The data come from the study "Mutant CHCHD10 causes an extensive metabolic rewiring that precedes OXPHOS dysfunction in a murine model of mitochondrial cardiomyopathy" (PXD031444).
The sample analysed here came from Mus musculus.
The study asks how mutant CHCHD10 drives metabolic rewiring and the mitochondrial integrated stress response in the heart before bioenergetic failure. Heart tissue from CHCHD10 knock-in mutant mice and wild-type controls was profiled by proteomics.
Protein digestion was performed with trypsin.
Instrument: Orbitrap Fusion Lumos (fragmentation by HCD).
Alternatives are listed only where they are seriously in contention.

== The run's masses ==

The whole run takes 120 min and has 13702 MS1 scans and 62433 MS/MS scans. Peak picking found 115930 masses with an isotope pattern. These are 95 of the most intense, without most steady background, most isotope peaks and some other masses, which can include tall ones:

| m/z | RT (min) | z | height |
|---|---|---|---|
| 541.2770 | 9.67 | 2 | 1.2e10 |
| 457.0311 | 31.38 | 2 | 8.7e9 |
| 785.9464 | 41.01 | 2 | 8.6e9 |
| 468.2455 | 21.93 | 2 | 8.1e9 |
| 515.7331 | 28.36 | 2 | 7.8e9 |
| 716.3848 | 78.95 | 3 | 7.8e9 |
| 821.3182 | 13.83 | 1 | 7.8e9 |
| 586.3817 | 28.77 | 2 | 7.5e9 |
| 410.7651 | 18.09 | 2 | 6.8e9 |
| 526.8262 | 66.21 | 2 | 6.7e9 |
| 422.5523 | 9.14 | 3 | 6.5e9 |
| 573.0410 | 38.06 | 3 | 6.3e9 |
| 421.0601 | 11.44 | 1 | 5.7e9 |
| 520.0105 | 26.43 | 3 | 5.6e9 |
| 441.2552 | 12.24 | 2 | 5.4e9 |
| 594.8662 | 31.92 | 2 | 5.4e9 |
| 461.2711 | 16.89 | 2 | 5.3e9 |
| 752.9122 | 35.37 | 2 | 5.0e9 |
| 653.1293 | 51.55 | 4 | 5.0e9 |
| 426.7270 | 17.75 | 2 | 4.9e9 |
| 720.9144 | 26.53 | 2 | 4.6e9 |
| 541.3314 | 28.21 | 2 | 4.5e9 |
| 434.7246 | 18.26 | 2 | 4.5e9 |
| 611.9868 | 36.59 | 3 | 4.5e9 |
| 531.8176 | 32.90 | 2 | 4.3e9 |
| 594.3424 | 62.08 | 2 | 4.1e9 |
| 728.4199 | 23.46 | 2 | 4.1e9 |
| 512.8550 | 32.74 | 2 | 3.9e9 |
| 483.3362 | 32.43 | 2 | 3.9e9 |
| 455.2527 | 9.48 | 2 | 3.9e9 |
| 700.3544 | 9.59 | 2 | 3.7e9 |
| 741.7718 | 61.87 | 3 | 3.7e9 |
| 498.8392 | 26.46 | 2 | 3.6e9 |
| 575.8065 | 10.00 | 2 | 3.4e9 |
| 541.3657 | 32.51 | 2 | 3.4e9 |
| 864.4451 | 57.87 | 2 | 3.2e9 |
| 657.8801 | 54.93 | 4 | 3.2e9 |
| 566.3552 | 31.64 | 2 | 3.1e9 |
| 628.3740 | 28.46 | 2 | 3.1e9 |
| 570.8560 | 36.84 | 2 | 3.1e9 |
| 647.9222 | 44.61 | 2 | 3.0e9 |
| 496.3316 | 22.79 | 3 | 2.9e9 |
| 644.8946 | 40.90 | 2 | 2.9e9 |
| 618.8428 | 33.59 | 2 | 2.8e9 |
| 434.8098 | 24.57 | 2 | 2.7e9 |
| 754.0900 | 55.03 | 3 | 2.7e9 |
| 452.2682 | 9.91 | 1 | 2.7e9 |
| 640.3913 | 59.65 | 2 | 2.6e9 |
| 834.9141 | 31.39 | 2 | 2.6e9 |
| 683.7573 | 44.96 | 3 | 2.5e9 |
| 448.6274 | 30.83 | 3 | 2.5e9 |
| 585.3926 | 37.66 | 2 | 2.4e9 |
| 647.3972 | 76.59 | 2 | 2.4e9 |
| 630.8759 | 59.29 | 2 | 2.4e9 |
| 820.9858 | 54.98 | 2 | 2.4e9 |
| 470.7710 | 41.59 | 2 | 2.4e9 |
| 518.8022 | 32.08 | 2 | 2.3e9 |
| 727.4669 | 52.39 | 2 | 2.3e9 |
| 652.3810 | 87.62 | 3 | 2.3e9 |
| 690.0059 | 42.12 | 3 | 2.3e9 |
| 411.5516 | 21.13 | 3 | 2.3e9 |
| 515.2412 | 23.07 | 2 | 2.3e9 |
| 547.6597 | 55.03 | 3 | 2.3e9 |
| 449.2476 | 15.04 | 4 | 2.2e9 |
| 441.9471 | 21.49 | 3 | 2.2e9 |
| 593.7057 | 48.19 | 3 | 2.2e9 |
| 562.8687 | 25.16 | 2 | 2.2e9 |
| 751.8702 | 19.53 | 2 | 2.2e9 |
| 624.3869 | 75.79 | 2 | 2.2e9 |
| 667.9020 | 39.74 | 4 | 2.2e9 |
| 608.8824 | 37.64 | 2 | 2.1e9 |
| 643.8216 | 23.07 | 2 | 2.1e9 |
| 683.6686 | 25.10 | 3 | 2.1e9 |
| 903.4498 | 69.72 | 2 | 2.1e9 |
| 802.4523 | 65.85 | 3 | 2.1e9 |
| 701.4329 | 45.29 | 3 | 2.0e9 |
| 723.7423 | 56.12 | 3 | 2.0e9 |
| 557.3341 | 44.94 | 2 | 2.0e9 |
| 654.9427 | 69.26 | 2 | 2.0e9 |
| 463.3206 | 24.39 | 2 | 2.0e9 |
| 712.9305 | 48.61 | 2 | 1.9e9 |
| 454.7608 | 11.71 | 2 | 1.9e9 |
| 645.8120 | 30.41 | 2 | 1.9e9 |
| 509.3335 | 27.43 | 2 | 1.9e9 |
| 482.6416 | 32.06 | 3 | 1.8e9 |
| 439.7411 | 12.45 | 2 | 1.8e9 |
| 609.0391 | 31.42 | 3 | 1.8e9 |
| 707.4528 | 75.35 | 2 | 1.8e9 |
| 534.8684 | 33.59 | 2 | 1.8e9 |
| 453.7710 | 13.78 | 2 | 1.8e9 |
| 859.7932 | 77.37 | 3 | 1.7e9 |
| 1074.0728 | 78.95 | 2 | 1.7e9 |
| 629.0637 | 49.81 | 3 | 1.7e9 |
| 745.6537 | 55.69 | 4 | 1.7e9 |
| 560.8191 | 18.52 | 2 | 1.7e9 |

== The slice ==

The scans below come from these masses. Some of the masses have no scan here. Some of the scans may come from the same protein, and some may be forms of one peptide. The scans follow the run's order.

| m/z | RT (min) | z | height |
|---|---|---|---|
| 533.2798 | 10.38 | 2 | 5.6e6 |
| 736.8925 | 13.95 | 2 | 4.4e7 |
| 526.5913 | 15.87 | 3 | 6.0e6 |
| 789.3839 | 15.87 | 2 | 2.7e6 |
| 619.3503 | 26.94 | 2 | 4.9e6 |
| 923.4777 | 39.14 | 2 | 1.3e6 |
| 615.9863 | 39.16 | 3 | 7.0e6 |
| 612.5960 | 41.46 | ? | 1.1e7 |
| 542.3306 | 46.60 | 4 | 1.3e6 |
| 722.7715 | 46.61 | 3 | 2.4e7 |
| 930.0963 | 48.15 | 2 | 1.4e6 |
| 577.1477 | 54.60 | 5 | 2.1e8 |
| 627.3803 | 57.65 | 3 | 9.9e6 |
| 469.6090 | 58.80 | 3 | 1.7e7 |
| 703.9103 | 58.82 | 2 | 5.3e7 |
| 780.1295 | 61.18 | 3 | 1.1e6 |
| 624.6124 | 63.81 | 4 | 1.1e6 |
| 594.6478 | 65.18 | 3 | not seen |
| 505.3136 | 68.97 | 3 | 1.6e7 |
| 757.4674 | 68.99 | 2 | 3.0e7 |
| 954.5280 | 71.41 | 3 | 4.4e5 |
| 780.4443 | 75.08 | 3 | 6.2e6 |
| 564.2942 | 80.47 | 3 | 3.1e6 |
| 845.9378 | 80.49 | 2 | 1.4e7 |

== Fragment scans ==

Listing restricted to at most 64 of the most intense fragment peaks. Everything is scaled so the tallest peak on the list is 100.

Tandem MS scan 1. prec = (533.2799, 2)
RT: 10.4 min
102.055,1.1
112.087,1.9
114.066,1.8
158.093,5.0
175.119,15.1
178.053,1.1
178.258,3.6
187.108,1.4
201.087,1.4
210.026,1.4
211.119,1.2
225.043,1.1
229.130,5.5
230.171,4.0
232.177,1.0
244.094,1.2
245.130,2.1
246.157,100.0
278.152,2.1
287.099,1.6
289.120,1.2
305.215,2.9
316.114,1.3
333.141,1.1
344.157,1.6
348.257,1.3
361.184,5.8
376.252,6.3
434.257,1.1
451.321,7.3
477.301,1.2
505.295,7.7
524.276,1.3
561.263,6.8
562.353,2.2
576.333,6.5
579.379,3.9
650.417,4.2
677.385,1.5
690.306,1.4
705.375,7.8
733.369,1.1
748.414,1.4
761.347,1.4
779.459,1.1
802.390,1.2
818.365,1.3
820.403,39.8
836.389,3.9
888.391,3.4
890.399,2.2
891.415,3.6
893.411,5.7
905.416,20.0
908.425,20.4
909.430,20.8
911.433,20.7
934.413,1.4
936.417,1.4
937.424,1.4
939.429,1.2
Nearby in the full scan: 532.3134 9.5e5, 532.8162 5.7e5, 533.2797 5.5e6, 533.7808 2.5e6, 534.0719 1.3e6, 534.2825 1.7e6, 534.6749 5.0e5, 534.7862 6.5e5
Peptide: (+304.21)-AEAEDAR, probability 99%
Source protein: C-Jun-amino-terminal kinase-interacting protein 4 (Spag9, Q58A65)
Annotated peaks: imm E 102.055, imm R-NH3 112.087, y1-NH3 158.093, y1 175.119, int EA 201.087, y2-NH3 229.130, y2 246.157, whole tag 305.215, int AED 316.114, y3-NH3 344.157, a1 348.257, y3 361.184, b1 376.252, a2 477.301, b2 505.295, p-H2O^2+ 524.276, y5 561.263, b3 576.333, a4 677.385, y6 690.306, b4 705.375, b5-H2O 802.390, b5 820.403

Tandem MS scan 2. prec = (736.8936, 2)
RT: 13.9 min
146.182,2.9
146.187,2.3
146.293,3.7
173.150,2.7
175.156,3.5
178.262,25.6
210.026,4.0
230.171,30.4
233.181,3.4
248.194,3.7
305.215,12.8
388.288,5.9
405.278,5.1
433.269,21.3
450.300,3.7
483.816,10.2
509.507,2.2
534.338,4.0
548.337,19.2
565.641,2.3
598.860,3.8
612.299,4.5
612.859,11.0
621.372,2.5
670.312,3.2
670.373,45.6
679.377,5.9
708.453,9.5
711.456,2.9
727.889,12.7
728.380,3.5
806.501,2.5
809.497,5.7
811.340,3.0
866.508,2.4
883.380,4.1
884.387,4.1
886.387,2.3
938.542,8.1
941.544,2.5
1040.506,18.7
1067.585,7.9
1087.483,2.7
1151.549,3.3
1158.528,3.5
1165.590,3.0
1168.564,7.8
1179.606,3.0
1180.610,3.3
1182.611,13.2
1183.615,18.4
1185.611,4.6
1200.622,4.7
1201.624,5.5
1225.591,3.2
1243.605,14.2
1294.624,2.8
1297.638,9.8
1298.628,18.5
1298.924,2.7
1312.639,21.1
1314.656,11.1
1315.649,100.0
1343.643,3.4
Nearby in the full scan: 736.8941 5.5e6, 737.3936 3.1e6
Peptide: unknown

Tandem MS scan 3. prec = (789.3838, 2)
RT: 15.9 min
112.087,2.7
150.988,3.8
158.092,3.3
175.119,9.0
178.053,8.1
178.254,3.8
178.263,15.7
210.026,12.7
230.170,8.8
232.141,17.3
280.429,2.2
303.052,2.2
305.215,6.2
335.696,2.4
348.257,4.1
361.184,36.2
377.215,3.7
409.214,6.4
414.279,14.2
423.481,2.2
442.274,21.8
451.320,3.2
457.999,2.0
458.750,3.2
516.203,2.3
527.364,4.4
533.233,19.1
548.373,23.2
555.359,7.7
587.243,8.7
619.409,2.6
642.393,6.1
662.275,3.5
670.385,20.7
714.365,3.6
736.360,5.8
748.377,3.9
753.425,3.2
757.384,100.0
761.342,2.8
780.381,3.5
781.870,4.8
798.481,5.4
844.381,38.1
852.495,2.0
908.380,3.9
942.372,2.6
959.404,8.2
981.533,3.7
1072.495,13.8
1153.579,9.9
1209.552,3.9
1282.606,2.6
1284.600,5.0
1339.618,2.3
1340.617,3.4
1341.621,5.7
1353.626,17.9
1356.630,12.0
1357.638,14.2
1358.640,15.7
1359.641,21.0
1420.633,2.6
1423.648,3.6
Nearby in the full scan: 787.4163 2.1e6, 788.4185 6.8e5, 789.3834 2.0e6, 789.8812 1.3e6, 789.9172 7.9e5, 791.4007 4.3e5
Peptide: (+304.21)-HIDM(+15.99)VEGDEGR, probability 99%
Source protein: Hexokinase-2 (Hk2, O08528)
Annotated peaks: imm R-NH3 112.087, y1-NH3 158.092, y1 175.119, y2 232.141, whole tag 305.215, y3 361.184, a1 414.279, b1 442.274, b5^2+ 458.750, y5-NH3 516.203, a2 527.364, y5 533.233, b2 555.359, a3 642.393, y6 662.275, b3 670.385, b4-CH4SO 753.425, p-CH4SO^2+ 757.384, y7 761.342, p-H2O^2+ 780.381, y8-CH4SO 844.381, b5-CH4SO 852.495, y8 908.380, y9-CH4SO 959.404, b6-CH4SO 981.533, y10-CH4SO 1072.495, b8-CH4SO 1153.579

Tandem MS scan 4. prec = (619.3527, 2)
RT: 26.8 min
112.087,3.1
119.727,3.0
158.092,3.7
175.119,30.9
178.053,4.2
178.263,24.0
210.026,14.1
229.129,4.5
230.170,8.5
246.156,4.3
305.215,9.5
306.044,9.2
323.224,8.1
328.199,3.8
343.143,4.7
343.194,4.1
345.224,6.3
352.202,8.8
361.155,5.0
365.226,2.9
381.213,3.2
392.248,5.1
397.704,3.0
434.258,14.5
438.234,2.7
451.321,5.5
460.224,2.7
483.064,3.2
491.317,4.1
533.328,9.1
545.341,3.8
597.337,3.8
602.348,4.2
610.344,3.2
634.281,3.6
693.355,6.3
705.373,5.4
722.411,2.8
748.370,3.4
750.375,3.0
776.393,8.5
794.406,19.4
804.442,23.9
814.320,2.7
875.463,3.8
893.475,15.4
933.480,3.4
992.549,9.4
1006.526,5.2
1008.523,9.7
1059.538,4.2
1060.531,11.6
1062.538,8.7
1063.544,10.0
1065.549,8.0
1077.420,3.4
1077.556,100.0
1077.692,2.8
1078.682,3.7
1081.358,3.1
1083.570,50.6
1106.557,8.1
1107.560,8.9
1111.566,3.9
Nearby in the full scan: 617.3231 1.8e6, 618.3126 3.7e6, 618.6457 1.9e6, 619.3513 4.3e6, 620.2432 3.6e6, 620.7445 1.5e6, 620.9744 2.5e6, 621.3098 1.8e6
Peptide: (+304.21)-EVC(+57.02)TVVAR, probability 99%
Source protein: Hexokinase-2 (Hk2, O08528)
Annotated peaks: imm R-NH3 112.087, y1-NH3 158.092, y1 175.119, y2-NH3 229.129, y2 246.156, whole tag 305.215, y3-NH3 328.199, int VC(+57.02)T-H2O 343.143, y3 345.224, int VC(+57.02)T 361.155, b1 434.258, int VC(+57.02)TV 460.224, b2 533.328, y5 545.341, p-H2O^2+ 610.344, b3 693.355, y6 705.373, b4-H2O 776.393, b4 794.406, y7 804.442, b5-H2O 875.463, b5 893.475, b6 992.549

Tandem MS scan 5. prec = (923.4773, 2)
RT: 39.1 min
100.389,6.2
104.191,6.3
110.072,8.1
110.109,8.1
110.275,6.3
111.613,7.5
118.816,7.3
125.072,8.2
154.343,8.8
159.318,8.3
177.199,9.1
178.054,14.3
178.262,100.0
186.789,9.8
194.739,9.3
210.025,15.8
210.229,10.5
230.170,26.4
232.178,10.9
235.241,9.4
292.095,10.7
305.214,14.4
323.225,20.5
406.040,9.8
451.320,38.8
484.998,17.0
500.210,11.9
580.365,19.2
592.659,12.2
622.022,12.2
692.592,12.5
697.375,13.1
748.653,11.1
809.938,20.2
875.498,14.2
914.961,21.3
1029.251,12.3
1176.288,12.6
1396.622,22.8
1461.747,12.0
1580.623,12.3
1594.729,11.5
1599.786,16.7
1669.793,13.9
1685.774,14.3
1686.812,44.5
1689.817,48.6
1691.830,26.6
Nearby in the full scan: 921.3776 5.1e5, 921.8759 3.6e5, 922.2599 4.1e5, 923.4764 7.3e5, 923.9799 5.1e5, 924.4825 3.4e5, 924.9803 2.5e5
Peptide: (+42.01)-ADRDATLWASHEK(+304.21), probability 90%
Source protein: Serine hydroxymethyltransferase, cytosolic (Shmt1, P50431)
Annotated peaks: imm H 110.072, whole tag 305.214, y1 451.320, b4 500.210, y2 580.365, y5 875.498, p-NH3^2+ 914.961, y10 1461.747

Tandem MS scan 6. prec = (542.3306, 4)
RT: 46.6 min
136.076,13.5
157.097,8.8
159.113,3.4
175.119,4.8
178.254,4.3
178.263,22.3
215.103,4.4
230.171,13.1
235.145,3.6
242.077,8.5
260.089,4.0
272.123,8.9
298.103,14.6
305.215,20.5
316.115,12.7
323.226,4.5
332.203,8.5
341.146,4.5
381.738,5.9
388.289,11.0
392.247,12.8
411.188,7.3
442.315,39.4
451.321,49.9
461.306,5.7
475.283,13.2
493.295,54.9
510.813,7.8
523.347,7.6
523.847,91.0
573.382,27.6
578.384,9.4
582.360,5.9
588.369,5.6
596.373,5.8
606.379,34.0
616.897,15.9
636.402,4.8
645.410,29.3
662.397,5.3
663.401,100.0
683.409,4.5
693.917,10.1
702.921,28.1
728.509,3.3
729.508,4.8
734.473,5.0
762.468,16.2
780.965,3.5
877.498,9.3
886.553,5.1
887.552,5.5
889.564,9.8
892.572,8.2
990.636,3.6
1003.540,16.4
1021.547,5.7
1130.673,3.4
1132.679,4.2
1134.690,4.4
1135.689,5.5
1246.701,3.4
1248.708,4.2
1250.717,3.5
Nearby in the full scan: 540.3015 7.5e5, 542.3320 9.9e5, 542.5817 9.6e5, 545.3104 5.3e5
Peptide: (+304.21)-STIGVDGSVYK(+304.21)K(+304.21), probability 99%
Source protein: Hexokinase-2 (Hk2, O08528)
Annotated peaks: imm Y 136.076, int GV 157.097, int VD 215.103, int DGS-H2O 242.077, int DGS 260.089, int GVD 272.123, whole tag 305.215, b1 392.247, y2^2+ 442.315, y1 451.321, b2-H2O 475.283, b2 493.295, y3^2+ 523.847, y4^2+ 573.382, a3 578.384, b3-H2O 588.369, int YK(+304.21) 596.373, b3 606.379, y5^2+ 616.897, y6-H2O^2+ 636.402, y6^2+ 645.410, b4 663.401, y7-H2O^2+ 693.917, y7^2+ 702.921, a5 734.473, b5 762.468, y9^2+ 780.965, b6 877.498, b8-H2O 1003.540, b8 1021.547

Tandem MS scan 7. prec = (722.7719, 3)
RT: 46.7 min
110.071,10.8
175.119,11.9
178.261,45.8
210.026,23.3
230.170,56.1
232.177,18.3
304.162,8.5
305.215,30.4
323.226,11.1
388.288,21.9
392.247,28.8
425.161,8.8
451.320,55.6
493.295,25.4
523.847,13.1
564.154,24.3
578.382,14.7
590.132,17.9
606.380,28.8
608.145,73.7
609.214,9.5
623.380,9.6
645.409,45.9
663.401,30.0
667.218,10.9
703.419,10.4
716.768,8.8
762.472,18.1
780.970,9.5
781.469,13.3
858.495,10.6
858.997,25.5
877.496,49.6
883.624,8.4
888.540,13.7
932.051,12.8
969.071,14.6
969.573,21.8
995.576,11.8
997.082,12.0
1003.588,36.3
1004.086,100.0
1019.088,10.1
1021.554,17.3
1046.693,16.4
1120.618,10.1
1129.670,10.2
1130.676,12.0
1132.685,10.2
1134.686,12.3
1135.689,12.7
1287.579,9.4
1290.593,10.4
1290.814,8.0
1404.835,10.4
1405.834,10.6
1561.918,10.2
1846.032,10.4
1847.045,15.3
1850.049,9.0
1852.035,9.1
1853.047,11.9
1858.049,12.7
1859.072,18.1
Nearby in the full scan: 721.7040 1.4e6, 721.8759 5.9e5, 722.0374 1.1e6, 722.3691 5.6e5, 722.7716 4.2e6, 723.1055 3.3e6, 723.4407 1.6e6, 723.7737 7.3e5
The same neutral mass as scan 6, at another charge and at about the same time. Shared peaks include that scan's b4, b5, b6, b8, y1, y3^2+, y6^2+ and y9^2+.
Peptide: (+304.21)-STIGVDGSVYK(+304.21)K(+304.21), probability 99%
Source protein: Hexokinase-2 (Hk2, O08528)
Annotated peaks: whole tag 305.215, b1 392.247, y1 451.320, b2 493.295, y3^2+ 523.847, a3 578.382, b3 606.380, y6^2+ 645.409, b4 663.401, p-H2O^3+ 716.768, b5 762.472, y9^2+ 780.970, y9^2+ isotope 781.469, b11^2+ 858.495, b6 877.496, y2 883.624, b8 1021.554, y3 1046.693, b9 1120.618, y7 1404.835, y7 isotope 1405.834

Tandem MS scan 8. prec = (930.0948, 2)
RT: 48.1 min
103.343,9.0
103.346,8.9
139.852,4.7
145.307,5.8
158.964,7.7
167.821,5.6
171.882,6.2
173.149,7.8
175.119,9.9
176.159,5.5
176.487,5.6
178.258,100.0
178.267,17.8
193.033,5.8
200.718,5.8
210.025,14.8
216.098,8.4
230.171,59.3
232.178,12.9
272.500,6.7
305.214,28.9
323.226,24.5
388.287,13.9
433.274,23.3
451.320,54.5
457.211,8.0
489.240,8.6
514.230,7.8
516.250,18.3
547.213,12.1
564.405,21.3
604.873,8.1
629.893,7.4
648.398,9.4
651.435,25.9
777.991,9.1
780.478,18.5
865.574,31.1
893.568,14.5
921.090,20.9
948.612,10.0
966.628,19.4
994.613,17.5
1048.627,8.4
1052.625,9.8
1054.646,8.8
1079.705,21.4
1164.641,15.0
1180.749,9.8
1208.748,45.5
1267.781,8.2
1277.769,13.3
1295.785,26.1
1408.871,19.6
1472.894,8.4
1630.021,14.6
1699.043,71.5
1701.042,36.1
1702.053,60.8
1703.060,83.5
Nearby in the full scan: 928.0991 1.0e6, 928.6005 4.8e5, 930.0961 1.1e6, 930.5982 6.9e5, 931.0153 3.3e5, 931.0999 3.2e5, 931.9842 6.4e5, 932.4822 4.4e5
Peptide: (+304.21)-QK(+304.21)TLESLK(+304.21), probability 99%
Source protein: Hexokinase-2 (Hk2, O08528)
Annotated peaks: whole tag 305.214, b1 433.274, y1 451.320, y2 564.405, b5^2+ 604.873, b6^2+ 648.398, y3 651.435, y4 780.478, b2 865.574, y5 893.568, p-H2O^2+ 921.090, b3-H2O 948.612, b3 966.628, y6 994.613, b4 1079.705, a5 1180.749, b5 1208.748, a6 1267.781, b6-H2O 1277.769, b6 1295.785, b7 1408.871

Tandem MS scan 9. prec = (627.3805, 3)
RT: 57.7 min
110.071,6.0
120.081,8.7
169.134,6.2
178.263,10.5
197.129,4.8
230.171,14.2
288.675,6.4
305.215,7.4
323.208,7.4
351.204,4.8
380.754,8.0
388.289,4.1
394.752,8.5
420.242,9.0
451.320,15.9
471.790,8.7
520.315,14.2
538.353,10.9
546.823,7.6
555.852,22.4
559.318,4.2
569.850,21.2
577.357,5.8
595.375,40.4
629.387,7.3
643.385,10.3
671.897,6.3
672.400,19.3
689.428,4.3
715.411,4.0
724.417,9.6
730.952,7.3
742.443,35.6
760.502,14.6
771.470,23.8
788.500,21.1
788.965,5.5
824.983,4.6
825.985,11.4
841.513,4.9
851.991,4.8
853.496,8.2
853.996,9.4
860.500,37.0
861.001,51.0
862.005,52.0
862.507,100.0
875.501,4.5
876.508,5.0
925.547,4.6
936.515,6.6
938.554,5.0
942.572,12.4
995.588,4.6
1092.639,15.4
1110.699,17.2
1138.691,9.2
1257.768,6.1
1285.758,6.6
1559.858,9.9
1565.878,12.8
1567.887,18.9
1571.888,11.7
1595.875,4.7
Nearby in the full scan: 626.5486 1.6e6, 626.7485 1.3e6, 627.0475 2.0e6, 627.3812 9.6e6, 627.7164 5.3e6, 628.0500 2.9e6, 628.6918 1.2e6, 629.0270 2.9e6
Peptide: (+304.21)-DRLVPGPVFGSK(+304.21), probability 99%
Source protein: Vesicular integral-membrane protein VIP36 (Lman2, Q9DBH5)
Annotated peaks: imm F 120.081, int VP-CO 169.134, int VP 197.129, b2^2+ 288.675, whole tag 305.215, int VPGP 351.204, b4^2+ 394.752, b1 420.242, y1 451.320, b6^2+ 471.790, b7^2+ 520.315, y2 538.353, y8^2+ 546.823, b2-NH3 559.318, b8^2+ 569.850, y3 595.375, b9^2+ 643.385, b10^2+ 671.897, b3-NH3 672.400, b3 689.428, b11^2+ 715.411, y11^2+ 730.952, y4 742.443, a4 760.502, b4-NH3 771.470, b4 788.500, y5 841.513, b6-NH3 925.547, b6 942.572, y7 995.588, y8 1092.639, a8 1110.699, b8 1138.691, a9 1257.768, b9 1285.758

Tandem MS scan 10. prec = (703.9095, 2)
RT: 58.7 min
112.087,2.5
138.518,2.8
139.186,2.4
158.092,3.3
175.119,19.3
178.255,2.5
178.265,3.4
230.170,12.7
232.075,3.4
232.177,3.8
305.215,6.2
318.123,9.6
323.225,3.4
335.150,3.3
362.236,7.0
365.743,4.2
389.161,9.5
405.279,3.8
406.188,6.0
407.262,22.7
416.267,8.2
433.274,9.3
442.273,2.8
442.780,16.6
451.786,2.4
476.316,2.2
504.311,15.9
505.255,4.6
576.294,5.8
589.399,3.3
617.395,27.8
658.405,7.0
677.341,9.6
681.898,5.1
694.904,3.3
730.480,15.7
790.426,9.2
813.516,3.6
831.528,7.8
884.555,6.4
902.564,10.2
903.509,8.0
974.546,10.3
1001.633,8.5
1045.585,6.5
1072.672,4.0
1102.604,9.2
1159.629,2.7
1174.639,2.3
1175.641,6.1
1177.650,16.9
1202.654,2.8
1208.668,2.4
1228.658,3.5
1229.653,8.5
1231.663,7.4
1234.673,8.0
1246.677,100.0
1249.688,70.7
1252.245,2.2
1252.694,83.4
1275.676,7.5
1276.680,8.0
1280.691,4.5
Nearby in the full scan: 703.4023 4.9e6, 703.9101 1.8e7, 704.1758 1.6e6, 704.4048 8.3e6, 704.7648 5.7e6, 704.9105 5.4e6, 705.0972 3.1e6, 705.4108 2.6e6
Peptide: (+304.21)-GAALITAVAC(+57.02)R, probability 99%
Source protein: Hexokinase-2 (Hk2, O08528)
Annotated peaks: imm R-NH3 112.087, y1-NH3 158.092, y1 175.119, whole tag 305.215, y2-NH3 318.123, y2 335.150, b1 362.236, y3-NH3 389.161, a2 405.279, y3 406.188, b2 433.274, a3 476.316, b3 504.311, y4 505.255, y5 576.294, a4 589.399, b4 617.395, y6 677.341, p-H2O^2+ 694.904, b5 730.480, y7 790.426, b6-H2O 813.516, b6 831.528, b7-H2O 884.555, b7 902.564, y8 903.509, y9 974.546, b8 1001.633, y10 1045.585, b9 1072.672

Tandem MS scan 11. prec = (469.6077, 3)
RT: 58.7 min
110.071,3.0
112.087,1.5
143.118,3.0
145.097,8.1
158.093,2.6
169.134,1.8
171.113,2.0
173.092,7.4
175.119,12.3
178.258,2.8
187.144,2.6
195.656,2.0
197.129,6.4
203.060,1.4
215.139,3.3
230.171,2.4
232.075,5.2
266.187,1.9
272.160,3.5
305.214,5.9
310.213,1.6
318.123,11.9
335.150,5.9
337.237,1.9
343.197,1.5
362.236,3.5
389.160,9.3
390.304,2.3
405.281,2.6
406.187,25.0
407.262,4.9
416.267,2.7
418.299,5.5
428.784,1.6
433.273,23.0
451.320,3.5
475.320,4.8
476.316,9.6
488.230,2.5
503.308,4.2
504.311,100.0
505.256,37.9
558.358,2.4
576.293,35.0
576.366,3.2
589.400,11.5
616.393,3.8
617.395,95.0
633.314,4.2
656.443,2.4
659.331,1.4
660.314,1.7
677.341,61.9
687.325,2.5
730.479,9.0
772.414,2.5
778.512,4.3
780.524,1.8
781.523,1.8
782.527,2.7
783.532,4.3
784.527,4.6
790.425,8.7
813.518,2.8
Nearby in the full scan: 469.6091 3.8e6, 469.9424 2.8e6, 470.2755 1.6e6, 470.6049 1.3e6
The same neutral mass as scan 10, at another charge and at about the same time. Shared peaks include that scan's b5, y1, y2, y3, y4, y5, y6 and y7.
Peptide: (+304.21)-GAALITAVAC(+57.02)R, probability 99%
Source protein: Hexokinase-2 (Hk2, O08528)
Annotated peaks: imm R-NH3 112.087, int AV-CO 143.118, int TA-CO 145.097, y1-NH3 158.093, int AV 171.113, int TA 173.092, y1 175.119, int IT-CO 187.144, int IT-H2O 197.129, int IT 215.139, int AC(+57.02) 232.075, int TAV 272.160, whole tag 305.214, y2-NH3 318.123, y2 335.150, int TAVA 343.197, b1 362.236, y3-NH3 389.160, a2 405.281, y3 406.187, b2 433.273, a3 476.316, y4-NH3 488.230, b3 504.311, y4 505.256, y5 576.293, a4 589.400, b4 617.395, y6-H2O 659.331, y6-NH3 660.314, y6 677.341, b5 730.479, y7-H2O 772.414, y7 790.425, b6-H2O 813.518

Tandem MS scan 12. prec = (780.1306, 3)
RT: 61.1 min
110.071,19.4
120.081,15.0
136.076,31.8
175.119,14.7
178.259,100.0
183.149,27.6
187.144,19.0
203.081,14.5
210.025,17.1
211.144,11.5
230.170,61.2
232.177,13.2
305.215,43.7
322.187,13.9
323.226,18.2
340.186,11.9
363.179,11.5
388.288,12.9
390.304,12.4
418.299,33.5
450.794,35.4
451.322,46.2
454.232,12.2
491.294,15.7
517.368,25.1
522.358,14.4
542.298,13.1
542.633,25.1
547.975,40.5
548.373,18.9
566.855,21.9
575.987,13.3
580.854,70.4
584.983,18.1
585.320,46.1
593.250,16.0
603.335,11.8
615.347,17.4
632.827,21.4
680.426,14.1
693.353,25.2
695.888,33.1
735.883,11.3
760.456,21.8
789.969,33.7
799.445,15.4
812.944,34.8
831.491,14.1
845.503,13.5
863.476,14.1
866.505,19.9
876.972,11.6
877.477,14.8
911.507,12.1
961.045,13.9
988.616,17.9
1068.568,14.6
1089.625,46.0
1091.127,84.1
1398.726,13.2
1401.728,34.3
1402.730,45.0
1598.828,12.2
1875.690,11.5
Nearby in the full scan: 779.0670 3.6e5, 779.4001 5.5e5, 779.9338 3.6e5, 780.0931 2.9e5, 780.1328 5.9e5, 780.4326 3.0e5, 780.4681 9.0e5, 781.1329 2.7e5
Peptide: (+304.21)-LVQDAYLSRPGQALAK(+304.21), probability 75%; another sequence or form, probability 25%
Source protein: Plexin-A1 (Plxna1, P70206), if the peptide is right
Annotated peaks: imm Y 136.076, whole tag 305.215, a1 390.304, b1 418.299, y1 451.322, b2 517.368, y2 522.358, b4 760.456, y12^2+ 789.969, b5 831.491, y14^2+ 911.507, y15^2+ 961.045, y7 988.616, b7-H2O 1089.625

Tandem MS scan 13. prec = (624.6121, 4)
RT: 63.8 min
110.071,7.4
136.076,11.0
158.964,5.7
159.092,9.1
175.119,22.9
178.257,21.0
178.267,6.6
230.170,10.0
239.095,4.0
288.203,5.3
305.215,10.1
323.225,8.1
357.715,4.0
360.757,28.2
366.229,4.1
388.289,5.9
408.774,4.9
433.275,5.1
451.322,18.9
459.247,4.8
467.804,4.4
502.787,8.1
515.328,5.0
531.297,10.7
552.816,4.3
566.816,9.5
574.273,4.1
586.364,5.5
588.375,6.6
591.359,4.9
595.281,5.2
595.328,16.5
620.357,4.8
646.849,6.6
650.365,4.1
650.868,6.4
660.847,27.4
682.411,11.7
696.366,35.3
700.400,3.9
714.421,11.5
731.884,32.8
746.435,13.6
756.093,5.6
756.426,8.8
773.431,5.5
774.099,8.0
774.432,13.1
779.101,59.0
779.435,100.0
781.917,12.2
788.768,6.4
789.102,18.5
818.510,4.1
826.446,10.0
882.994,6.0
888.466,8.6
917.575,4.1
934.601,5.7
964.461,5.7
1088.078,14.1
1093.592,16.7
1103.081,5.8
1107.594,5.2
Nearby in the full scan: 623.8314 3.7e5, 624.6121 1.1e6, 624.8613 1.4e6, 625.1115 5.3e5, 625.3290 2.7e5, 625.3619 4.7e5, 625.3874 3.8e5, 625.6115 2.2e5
Peptide: (+304.21)-RAAQLC(+57.02)GAGMAAVVDK(+304.21)IR, probability 99%
Source protein: Hexokinase-2 (Hk2, O08528)
Annotated peaks: y1 175.119, y2 288.203, whole tag 305.215, b4-NH3^2+ 357.715, y3^2+ 360.757, b4^2+ 366.229, y5^2+ 467.804, b6^2+ 502.787, b2-NH3 515.328, b7^2+ 531.297, b8^2+ 566.816, b3-NH3 586.364, y8^2+ 588.375, b9^2+ 595.328, p-NH3^4+ 620.357, b10^2+ 660.847, y10^2+ 682.411, b11^2+ 696.366, b4-NH3 714.421, b12^2+ 731.884, y12^2+ 746.435, y4-NH3 818.510, y13^2+ 826.446, y14^2+ 882.994, b15^2+ 888.466, y5-NH3 917.575, y5 934.601

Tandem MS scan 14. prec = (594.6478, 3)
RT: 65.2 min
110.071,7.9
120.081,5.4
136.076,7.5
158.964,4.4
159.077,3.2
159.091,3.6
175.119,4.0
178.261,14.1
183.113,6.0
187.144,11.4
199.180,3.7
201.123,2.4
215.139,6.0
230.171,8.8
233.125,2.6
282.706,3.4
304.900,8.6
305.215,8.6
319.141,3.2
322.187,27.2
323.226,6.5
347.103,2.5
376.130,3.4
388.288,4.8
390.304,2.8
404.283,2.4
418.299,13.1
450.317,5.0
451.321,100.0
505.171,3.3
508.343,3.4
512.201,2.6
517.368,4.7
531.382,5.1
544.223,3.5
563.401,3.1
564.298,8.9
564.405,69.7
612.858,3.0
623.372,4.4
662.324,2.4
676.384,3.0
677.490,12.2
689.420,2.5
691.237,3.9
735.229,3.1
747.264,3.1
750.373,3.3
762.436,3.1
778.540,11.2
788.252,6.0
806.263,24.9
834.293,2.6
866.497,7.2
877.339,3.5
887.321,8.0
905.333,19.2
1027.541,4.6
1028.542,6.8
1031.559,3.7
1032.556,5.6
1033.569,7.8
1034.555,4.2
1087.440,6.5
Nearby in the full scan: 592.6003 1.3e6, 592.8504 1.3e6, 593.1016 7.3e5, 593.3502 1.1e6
Peptide: ASGC(+57.02)EGEDVVTLLK(+304.21), probability 99%
Source protein: Hexokinase-2 (Hk2, O08528)
Annotated peaks: b2 159.077, int VT-H2O 183.113, int TL-CO 187.144, int VT 201.123, int TL 215.139, y2^2+ 282.706, whole tag 305.215, int GC(+57.02)E 347.103, b4 376.130, y1 451.321, b5 505.171, y2 564.405, y3 677.490, b7 691.237, y4 778.540, b8-H2O 788.252, b8 806.263, a9 877.339, b9-H2O 887.321, b9 905.333, b11-H2O 1087.440

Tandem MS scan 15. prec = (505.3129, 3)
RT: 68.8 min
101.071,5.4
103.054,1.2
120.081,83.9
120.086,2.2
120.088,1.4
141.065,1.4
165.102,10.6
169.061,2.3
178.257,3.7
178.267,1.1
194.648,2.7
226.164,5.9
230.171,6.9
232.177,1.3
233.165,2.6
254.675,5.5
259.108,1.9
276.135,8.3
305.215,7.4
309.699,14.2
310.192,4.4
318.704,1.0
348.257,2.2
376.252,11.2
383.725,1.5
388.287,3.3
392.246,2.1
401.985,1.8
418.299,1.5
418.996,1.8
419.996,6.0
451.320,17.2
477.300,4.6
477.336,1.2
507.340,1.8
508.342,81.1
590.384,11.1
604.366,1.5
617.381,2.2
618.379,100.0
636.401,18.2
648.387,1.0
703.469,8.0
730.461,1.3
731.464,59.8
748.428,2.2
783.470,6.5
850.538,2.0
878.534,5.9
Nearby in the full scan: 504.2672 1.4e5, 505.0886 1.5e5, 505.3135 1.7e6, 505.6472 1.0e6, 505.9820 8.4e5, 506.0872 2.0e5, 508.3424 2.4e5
Peptide: (+304.21)-AELLFQGK(+304.21), probability 99%
Source protein: Hexokinase-2 (Hk2, O08528)
Annotated peaks: imm Q 101.071, imm F 120.081, y1^2+ 226.164, y2^2+ 254.675, int FQ 276.135, whole tag 305.215, y3-NH3^2+ 310.192, y3^2+ 318.704, a1 348.257, b1 376.252, y4-NH3^2+ 383.725, y1 451.320, a2 477.300, y2 508.342, a3 590.384, b3 618.379, y3 636.401, a4 703.469, b4 731.464, y4 783.470, a5 850.538, b5 878.534

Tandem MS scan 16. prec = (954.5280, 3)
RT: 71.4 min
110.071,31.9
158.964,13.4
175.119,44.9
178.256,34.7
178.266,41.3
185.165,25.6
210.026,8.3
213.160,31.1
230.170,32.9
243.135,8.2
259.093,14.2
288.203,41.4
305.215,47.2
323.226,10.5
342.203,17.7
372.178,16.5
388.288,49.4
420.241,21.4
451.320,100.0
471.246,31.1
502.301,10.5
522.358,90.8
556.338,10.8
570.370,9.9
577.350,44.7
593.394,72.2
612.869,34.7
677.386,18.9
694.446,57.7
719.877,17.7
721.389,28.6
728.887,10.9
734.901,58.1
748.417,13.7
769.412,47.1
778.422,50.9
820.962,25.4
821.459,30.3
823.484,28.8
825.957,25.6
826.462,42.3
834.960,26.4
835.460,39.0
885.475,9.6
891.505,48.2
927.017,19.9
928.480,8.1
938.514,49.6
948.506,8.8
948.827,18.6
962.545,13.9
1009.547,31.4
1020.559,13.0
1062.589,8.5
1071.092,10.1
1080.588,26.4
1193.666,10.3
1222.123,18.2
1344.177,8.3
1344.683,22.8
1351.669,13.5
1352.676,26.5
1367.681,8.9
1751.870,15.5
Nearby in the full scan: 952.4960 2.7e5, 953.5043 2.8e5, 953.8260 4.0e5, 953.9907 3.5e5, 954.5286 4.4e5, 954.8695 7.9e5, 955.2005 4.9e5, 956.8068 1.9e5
Peptide: VLEELHK(+304.21)AEDSLLAADETAAK(+304.21), probability 99%
Source protein: Tropomyosin 1, alpha (Tpm1, F8WID5)
Annotated peaks: imm H 110.071, a2 185.165, b2 213.160, int LE 243.135, int EE 259.093, whole tag 305.215, b3 342.203, int LEE 372.178, y1 451.320, b4 471.246, y2 522.358, int HK(+304.21) 570.370, b7^2+ 577.350, y3 593.394, b8^2+ 612.869, b9^2+ 677.386, y4 694.446, b6 721.389, b10^2+ 734.901, int K(+304.21)AED 748.417, b11-H2O^2+ 769.412, b11^2+ 778.422, y5 823.484, b12-H2O^2+ 825.957, b12-H2O^2+ isotope 826.462, b12^2+ 834.960, b12^2+ isotope 835.460, b13^2+ 891.505, b14^2+ 927.017, y6 938.514, b15^2+ 962.545, y7 1009.547, y8-H2O 1062.589, y15^2+ 1071.092, y8 1080.588, y9 1193.666

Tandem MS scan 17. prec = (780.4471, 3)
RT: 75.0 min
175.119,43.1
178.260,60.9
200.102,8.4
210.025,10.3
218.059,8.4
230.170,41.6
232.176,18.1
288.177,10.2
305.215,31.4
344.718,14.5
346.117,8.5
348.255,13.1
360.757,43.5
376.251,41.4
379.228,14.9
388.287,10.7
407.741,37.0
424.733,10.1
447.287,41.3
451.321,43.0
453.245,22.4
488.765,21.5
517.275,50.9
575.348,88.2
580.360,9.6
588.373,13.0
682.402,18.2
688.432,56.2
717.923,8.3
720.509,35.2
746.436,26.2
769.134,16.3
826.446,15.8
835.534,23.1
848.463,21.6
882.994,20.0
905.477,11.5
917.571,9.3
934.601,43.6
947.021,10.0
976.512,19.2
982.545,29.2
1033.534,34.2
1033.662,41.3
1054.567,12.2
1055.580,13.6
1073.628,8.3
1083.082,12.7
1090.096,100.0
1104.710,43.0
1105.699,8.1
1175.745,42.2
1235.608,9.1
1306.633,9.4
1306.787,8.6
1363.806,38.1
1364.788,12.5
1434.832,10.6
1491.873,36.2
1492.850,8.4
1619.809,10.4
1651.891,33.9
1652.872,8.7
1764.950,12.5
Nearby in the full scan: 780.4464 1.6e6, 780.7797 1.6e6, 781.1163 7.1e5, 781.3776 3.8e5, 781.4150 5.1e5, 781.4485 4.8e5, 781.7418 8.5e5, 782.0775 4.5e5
Relative to scan 13, the neutral mass is about 156.10 Da lighter. Recurring here: that scan's y1, y3^2+, y5, y8^2+, y10^2+, y12^2+, y13^2+ and y14^2+.
Peptide: (+304.21)-AAQLC(+57.02)GAGMAAVVDK(+304.21)IR, probability 99%
Source protein: Hexokinase-2 (Hk2, O08528)
Annotated peaks: y1 175.119, int AQ 200.102, int C(+57.02)G 218.059, whole tag 305.215, int C(+57.02)GAG 346.117, a1 348.255, y3^2+ 360.757, b1 376.251, b2 447.287, b3 575.348, y8^2+ 588.373, y10^2+ 682.402, b4 688.432, y11^2+ 717.923, y3 720.509, y12^2+ 746.436, y13^2+ 826.446, y4 835.534, b5 848.463, y14^2+ 882.994, b6 905.477, y5-NH3 917.571, y5 934.601, y15^2+ 947.021, b7 976.512, y16^2+ 982.545, b8 1033.534, y6 1033.662, y7 1104.710, y8 1175.745, b10 1235.608, b11 1306.633, y9 1306.787, y10 1363.806, y11 1434.832, y12 1491.873, b14 1619.809, y13 1651.891, y14 1764.950

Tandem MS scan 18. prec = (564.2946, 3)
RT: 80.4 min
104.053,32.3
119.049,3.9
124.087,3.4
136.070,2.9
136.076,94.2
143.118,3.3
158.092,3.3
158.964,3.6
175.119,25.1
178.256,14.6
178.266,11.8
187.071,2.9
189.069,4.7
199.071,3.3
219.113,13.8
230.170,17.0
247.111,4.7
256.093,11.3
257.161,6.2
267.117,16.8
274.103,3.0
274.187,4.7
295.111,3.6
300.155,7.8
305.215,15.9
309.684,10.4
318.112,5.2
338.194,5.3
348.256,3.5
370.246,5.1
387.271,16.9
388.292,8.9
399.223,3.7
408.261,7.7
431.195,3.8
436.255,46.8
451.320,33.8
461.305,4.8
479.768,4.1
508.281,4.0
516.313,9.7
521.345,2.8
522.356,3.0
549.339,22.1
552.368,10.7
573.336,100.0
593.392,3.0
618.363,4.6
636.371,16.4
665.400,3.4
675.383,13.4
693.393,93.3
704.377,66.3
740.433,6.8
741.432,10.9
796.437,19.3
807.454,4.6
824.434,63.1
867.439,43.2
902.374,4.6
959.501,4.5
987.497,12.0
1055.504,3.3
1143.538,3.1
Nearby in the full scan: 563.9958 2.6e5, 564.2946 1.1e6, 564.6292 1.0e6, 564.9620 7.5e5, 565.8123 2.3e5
Peptide: (+304.21)-MISGMYMGELVR, probability 99%
Source protein: Hexokinase-2 (Hk2, O08528)
Annotated peaks: imm M 104.053, imm Y 136.076, y1-NH3 158.092, y1 175.119, int GE 187.071, int GM 189.069, y2-NH3 257.161, int MY-CO 267.117, y2 274.187, int MY 295.111, int GEL 300.155, whole tag 305.215, int MGE 318.112, y3-NH3 370.246, y3 387.271, int GELV 399.223, a1 408.261, int MGEL 431.195, b1 436.255, y4 516.313, a2 521.345, b2 549.339, y5 573.336, b3-H2O 618.363, b3 636.371, a4 665.400, b4-H2O 675.383, b4 693.393, y6 704.377, a5 796.437, b5 824.434, y7 867.439, a6 959.501, b6 987.497, y9 1055.504

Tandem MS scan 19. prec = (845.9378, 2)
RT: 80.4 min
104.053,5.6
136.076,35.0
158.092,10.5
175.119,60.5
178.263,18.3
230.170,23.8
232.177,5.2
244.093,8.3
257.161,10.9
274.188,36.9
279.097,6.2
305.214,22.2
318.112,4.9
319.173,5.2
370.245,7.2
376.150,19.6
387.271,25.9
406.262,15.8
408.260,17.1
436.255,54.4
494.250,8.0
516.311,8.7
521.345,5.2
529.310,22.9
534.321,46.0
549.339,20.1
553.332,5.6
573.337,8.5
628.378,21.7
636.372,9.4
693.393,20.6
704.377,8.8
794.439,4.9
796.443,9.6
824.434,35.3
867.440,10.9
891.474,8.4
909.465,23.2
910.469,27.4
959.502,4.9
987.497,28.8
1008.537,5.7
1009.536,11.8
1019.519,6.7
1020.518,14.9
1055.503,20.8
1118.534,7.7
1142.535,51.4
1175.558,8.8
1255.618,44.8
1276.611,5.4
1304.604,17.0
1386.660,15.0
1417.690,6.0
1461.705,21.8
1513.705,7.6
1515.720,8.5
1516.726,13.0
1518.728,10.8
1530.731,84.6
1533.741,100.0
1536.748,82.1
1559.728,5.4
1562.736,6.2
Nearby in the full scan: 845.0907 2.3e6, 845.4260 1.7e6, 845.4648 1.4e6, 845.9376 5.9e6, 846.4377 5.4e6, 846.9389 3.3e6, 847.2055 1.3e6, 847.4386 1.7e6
Same neutral mass as scan 18, at another charge and at about the same time. The peaks in common include scan 18's y1, y2, y3, y4, y5, y6, y7 and y9.
Peptide: (+304.21)-MISGMYMGELVR, probability 99%
Source protein: Hexokinase-2 (Hk2, O08528)
Annotated peaks: imm M 104.053, imm Y 136.076, y1-NH3 158.092, y1 175.119, y2-NH3 257.161, y2 274.188, whole tag 305.214, int MGE 318.112, y3-NH3 370.245, y3 387.271, a1 408.260, b1 436.255, y4 516.311, a2 521.345, b2 549.339, y5 573.337, b3 636.372, b4 693.393, y6 704.377, a5 796.443, b5 824.434, y7 867.440, a6 959.502, b6 987.497, y9 1055.503, b7 1118.534, y10 1142.535, b8 1175.558, y11 1255.618, a9 1276.611, b9 1304.604, b10 1417.690
Apparently also in the isolation window: (+304.21)-TQPYDVYDQVEFDVPIGSR, charge 3, m/z 844.76; its peaks: y3 319.173, y5 529.310, b2 534.321, y6 628.378, b4 794.439, b5 909.465, b6 1008.537, y9 1019.519

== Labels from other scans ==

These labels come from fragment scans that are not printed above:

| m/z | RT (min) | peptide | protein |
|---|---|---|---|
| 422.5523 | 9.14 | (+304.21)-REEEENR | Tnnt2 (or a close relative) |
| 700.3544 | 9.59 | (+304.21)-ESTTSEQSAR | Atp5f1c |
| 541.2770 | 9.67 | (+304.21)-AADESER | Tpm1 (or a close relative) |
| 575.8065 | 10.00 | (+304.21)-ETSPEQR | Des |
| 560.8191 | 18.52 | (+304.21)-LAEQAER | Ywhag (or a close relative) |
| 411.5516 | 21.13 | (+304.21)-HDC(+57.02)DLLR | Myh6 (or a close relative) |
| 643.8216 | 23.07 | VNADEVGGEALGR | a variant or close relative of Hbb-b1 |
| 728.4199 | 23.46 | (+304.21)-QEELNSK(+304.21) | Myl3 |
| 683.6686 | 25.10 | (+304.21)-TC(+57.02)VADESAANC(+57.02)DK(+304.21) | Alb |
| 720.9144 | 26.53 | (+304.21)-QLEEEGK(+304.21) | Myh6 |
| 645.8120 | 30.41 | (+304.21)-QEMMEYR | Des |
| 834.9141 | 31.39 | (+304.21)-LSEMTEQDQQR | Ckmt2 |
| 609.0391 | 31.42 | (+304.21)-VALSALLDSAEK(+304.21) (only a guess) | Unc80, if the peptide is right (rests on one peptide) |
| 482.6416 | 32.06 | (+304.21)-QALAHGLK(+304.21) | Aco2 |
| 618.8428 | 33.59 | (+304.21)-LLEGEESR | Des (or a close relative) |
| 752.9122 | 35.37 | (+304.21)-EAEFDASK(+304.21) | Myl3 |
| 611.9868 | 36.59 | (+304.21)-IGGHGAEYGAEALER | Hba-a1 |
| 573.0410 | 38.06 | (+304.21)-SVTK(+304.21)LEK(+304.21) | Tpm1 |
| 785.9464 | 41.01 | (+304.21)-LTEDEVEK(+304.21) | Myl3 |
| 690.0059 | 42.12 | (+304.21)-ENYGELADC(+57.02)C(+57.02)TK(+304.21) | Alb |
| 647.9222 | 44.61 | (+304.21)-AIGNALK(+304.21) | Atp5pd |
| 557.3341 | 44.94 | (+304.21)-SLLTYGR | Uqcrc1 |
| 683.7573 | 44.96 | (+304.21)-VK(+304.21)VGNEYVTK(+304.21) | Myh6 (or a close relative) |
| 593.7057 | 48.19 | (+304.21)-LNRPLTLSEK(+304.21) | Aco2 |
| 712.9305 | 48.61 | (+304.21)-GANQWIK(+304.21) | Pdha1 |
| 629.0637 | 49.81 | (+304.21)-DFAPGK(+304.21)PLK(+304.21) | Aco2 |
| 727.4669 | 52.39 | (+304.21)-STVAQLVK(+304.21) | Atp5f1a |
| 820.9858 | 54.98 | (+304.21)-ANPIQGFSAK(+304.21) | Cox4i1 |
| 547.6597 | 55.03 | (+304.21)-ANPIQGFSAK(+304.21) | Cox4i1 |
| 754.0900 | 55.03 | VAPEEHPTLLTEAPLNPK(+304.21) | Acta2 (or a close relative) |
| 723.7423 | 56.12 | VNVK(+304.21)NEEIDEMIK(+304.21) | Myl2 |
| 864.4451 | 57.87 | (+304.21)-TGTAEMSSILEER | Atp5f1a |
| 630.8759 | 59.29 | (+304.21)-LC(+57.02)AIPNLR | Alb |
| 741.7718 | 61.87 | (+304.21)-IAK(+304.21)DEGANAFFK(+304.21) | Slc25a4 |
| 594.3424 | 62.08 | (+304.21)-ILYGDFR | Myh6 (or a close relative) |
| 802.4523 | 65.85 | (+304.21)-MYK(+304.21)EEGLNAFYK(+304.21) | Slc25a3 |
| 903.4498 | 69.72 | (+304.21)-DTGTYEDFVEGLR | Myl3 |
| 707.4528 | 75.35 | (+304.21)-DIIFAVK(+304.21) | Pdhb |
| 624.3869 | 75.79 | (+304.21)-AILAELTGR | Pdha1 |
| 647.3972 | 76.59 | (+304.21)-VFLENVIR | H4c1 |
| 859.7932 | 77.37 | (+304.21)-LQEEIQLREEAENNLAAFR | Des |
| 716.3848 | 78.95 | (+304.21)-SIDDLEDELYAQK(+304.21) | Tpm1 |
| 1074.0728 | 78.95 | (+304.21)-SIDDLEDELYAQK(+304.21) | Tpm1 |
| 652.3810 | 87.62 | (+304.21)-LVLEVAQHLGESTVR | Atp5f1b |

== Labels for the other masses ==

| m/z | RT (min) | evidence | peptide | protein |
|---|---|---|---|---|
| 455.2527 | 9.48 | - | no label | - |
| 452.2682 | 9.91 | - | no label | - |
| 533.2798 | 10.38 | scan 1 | (+304.21)-AEAEDAR | Spag9 |
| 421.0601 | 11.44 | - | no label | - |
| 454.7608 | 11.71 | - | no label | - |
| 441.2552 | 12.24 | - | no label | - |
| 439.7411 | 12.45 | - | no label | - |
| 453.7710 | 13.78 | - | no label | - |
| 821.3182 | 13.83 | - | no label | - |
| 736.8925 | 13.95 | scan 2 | no label | - |
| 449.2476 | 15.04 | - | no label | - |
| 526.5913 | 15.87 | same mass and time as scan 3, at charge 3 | (+304.21)-HIDM(+15.99)VEGDEGR | Hk2 |
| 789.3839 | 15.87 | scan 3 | (+304.21)-HIDM(+15.99)VEGDEGR | Hk2 |
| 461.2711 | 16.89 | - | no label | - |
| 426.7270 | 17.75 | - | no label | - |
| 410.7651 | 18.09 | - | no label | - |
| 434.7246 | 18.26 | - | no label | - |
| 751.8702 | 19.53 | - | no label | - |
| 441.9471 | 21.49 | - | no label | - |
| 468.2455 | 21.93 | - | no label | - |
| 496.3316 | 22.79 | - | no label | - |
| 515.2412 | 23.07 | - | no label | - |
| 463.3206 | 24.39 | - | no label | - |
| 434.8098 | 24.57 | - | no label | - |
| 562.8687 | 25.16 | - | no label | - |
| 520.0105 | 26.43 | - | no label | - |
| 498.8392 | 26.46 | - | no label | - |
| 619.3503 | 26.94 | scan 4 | (+304.21)-EVC(+57.02)TVVAR | Hk2 |
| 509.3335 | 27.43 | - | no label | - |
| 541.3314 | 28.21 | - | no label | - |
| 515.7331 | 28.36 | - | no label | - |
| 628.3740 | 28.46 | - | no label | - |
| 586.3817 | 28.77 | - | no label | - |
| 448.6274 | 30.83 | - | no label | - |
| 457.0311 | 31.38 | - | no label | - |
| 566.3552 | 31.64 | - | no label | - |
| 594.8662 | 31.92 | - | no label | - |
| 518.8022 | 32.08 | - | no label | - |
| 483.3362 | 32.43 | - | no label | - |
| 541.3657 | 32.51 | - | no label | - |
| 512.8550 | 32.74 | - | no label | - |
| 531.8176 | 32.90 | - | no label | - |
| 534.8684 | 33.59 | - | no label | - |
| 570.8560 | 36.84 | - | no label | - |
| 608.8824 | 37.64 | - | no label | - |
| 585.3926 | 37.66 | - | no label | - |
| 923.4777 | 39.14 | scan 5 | (+42.01)-ADRDATLWASHEK(+304.21) | Shmt1 |
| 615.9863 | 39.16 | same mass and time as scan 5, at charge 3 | (+42.01)-ADRDATLWASHEK(+304.21) | Shmt1 |
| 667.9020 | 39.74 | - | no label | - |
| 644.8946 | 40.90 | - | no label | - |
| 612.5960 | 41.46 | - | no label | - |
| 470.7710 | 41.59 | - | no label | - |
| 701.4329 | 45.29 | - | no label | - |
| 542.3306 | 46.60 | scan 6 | (+304.21)-STIGVDGSVYK(+304.21)K(+304.21) | Hk2 |
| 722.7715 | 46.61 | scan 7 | (+304.21)-STIGVDGSVYK(+304.21)K(+304.21) | Hk2 |
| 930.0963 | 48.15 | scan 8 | (+304.21)-QK(+304.21)TLESLK(+304.21) | Hk2 |
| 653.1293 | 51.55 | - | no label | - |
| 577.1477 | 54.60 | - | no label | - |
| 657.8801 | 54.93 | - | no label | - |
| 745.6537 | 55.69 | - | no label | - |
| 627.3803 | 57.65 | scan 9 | (+304.21)-DRLVPGPVFGSK(+304.21) | Lman2 |
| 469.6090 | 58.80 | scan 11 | (+304.21)-GAALITAVAC(+57.02)R | Hk2 |
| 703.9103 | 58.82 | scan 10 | (+304.21)-GAALITAVAC(+57.02)R | Hk2 |
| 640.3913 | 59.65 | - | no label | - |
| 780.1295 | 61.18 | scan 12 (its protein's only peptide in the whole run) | (+304.21)-LVQDAYLSRPGQALAK(+304.21) (uncertain) | Plxna1, if the peptide is right (rests on one peptide) |
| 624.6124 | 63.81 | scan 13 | (+304.21)-RAAQLC(+57.02)GAGMAAVVDK(+304.21)IR | Hk2 |
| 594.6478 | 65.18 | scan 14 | ASGC(+57.02)EGEDVVTLLK(+304.21) | Hk2 |
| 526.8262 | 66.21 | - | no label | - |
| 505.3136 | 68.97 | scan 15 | (+304.21)-AELLFQGK(+304.21) | Hk2 |
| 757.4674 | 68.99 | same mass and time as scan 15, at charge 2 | (+304.21)-AELLFQGK(+304.21) | Hk2 |
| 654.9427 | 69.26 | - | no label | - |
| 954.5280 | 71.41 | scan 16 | VLEELHK(+304.21)AEDSLLAADETAAK(+304.21) | Tpm1 |
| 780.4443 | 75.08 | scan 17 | (+304.21)-AAQLC(+57.02)GAGMAAVVDK(+304.21)IR | Hk2 |
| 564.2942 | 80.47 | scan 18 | (+304.21)-MISGMYMGELVR | Hk2 |
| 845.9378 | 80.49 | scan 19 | (+304.21)-MISGMYMGELVR | Hk2 |

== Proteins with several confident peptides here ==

- Scans 3, 4, 6, 7, 8, 10, 11, 13, 14, 15, 17, 18 and 19: 10 peptides of Hexokinase-2 (Hk2, O08528). These scans cover residues 244-254, 296-307, 316-323, 408-419, 471-478, 625-638, 821-846 and 900-910 of its 917 residues.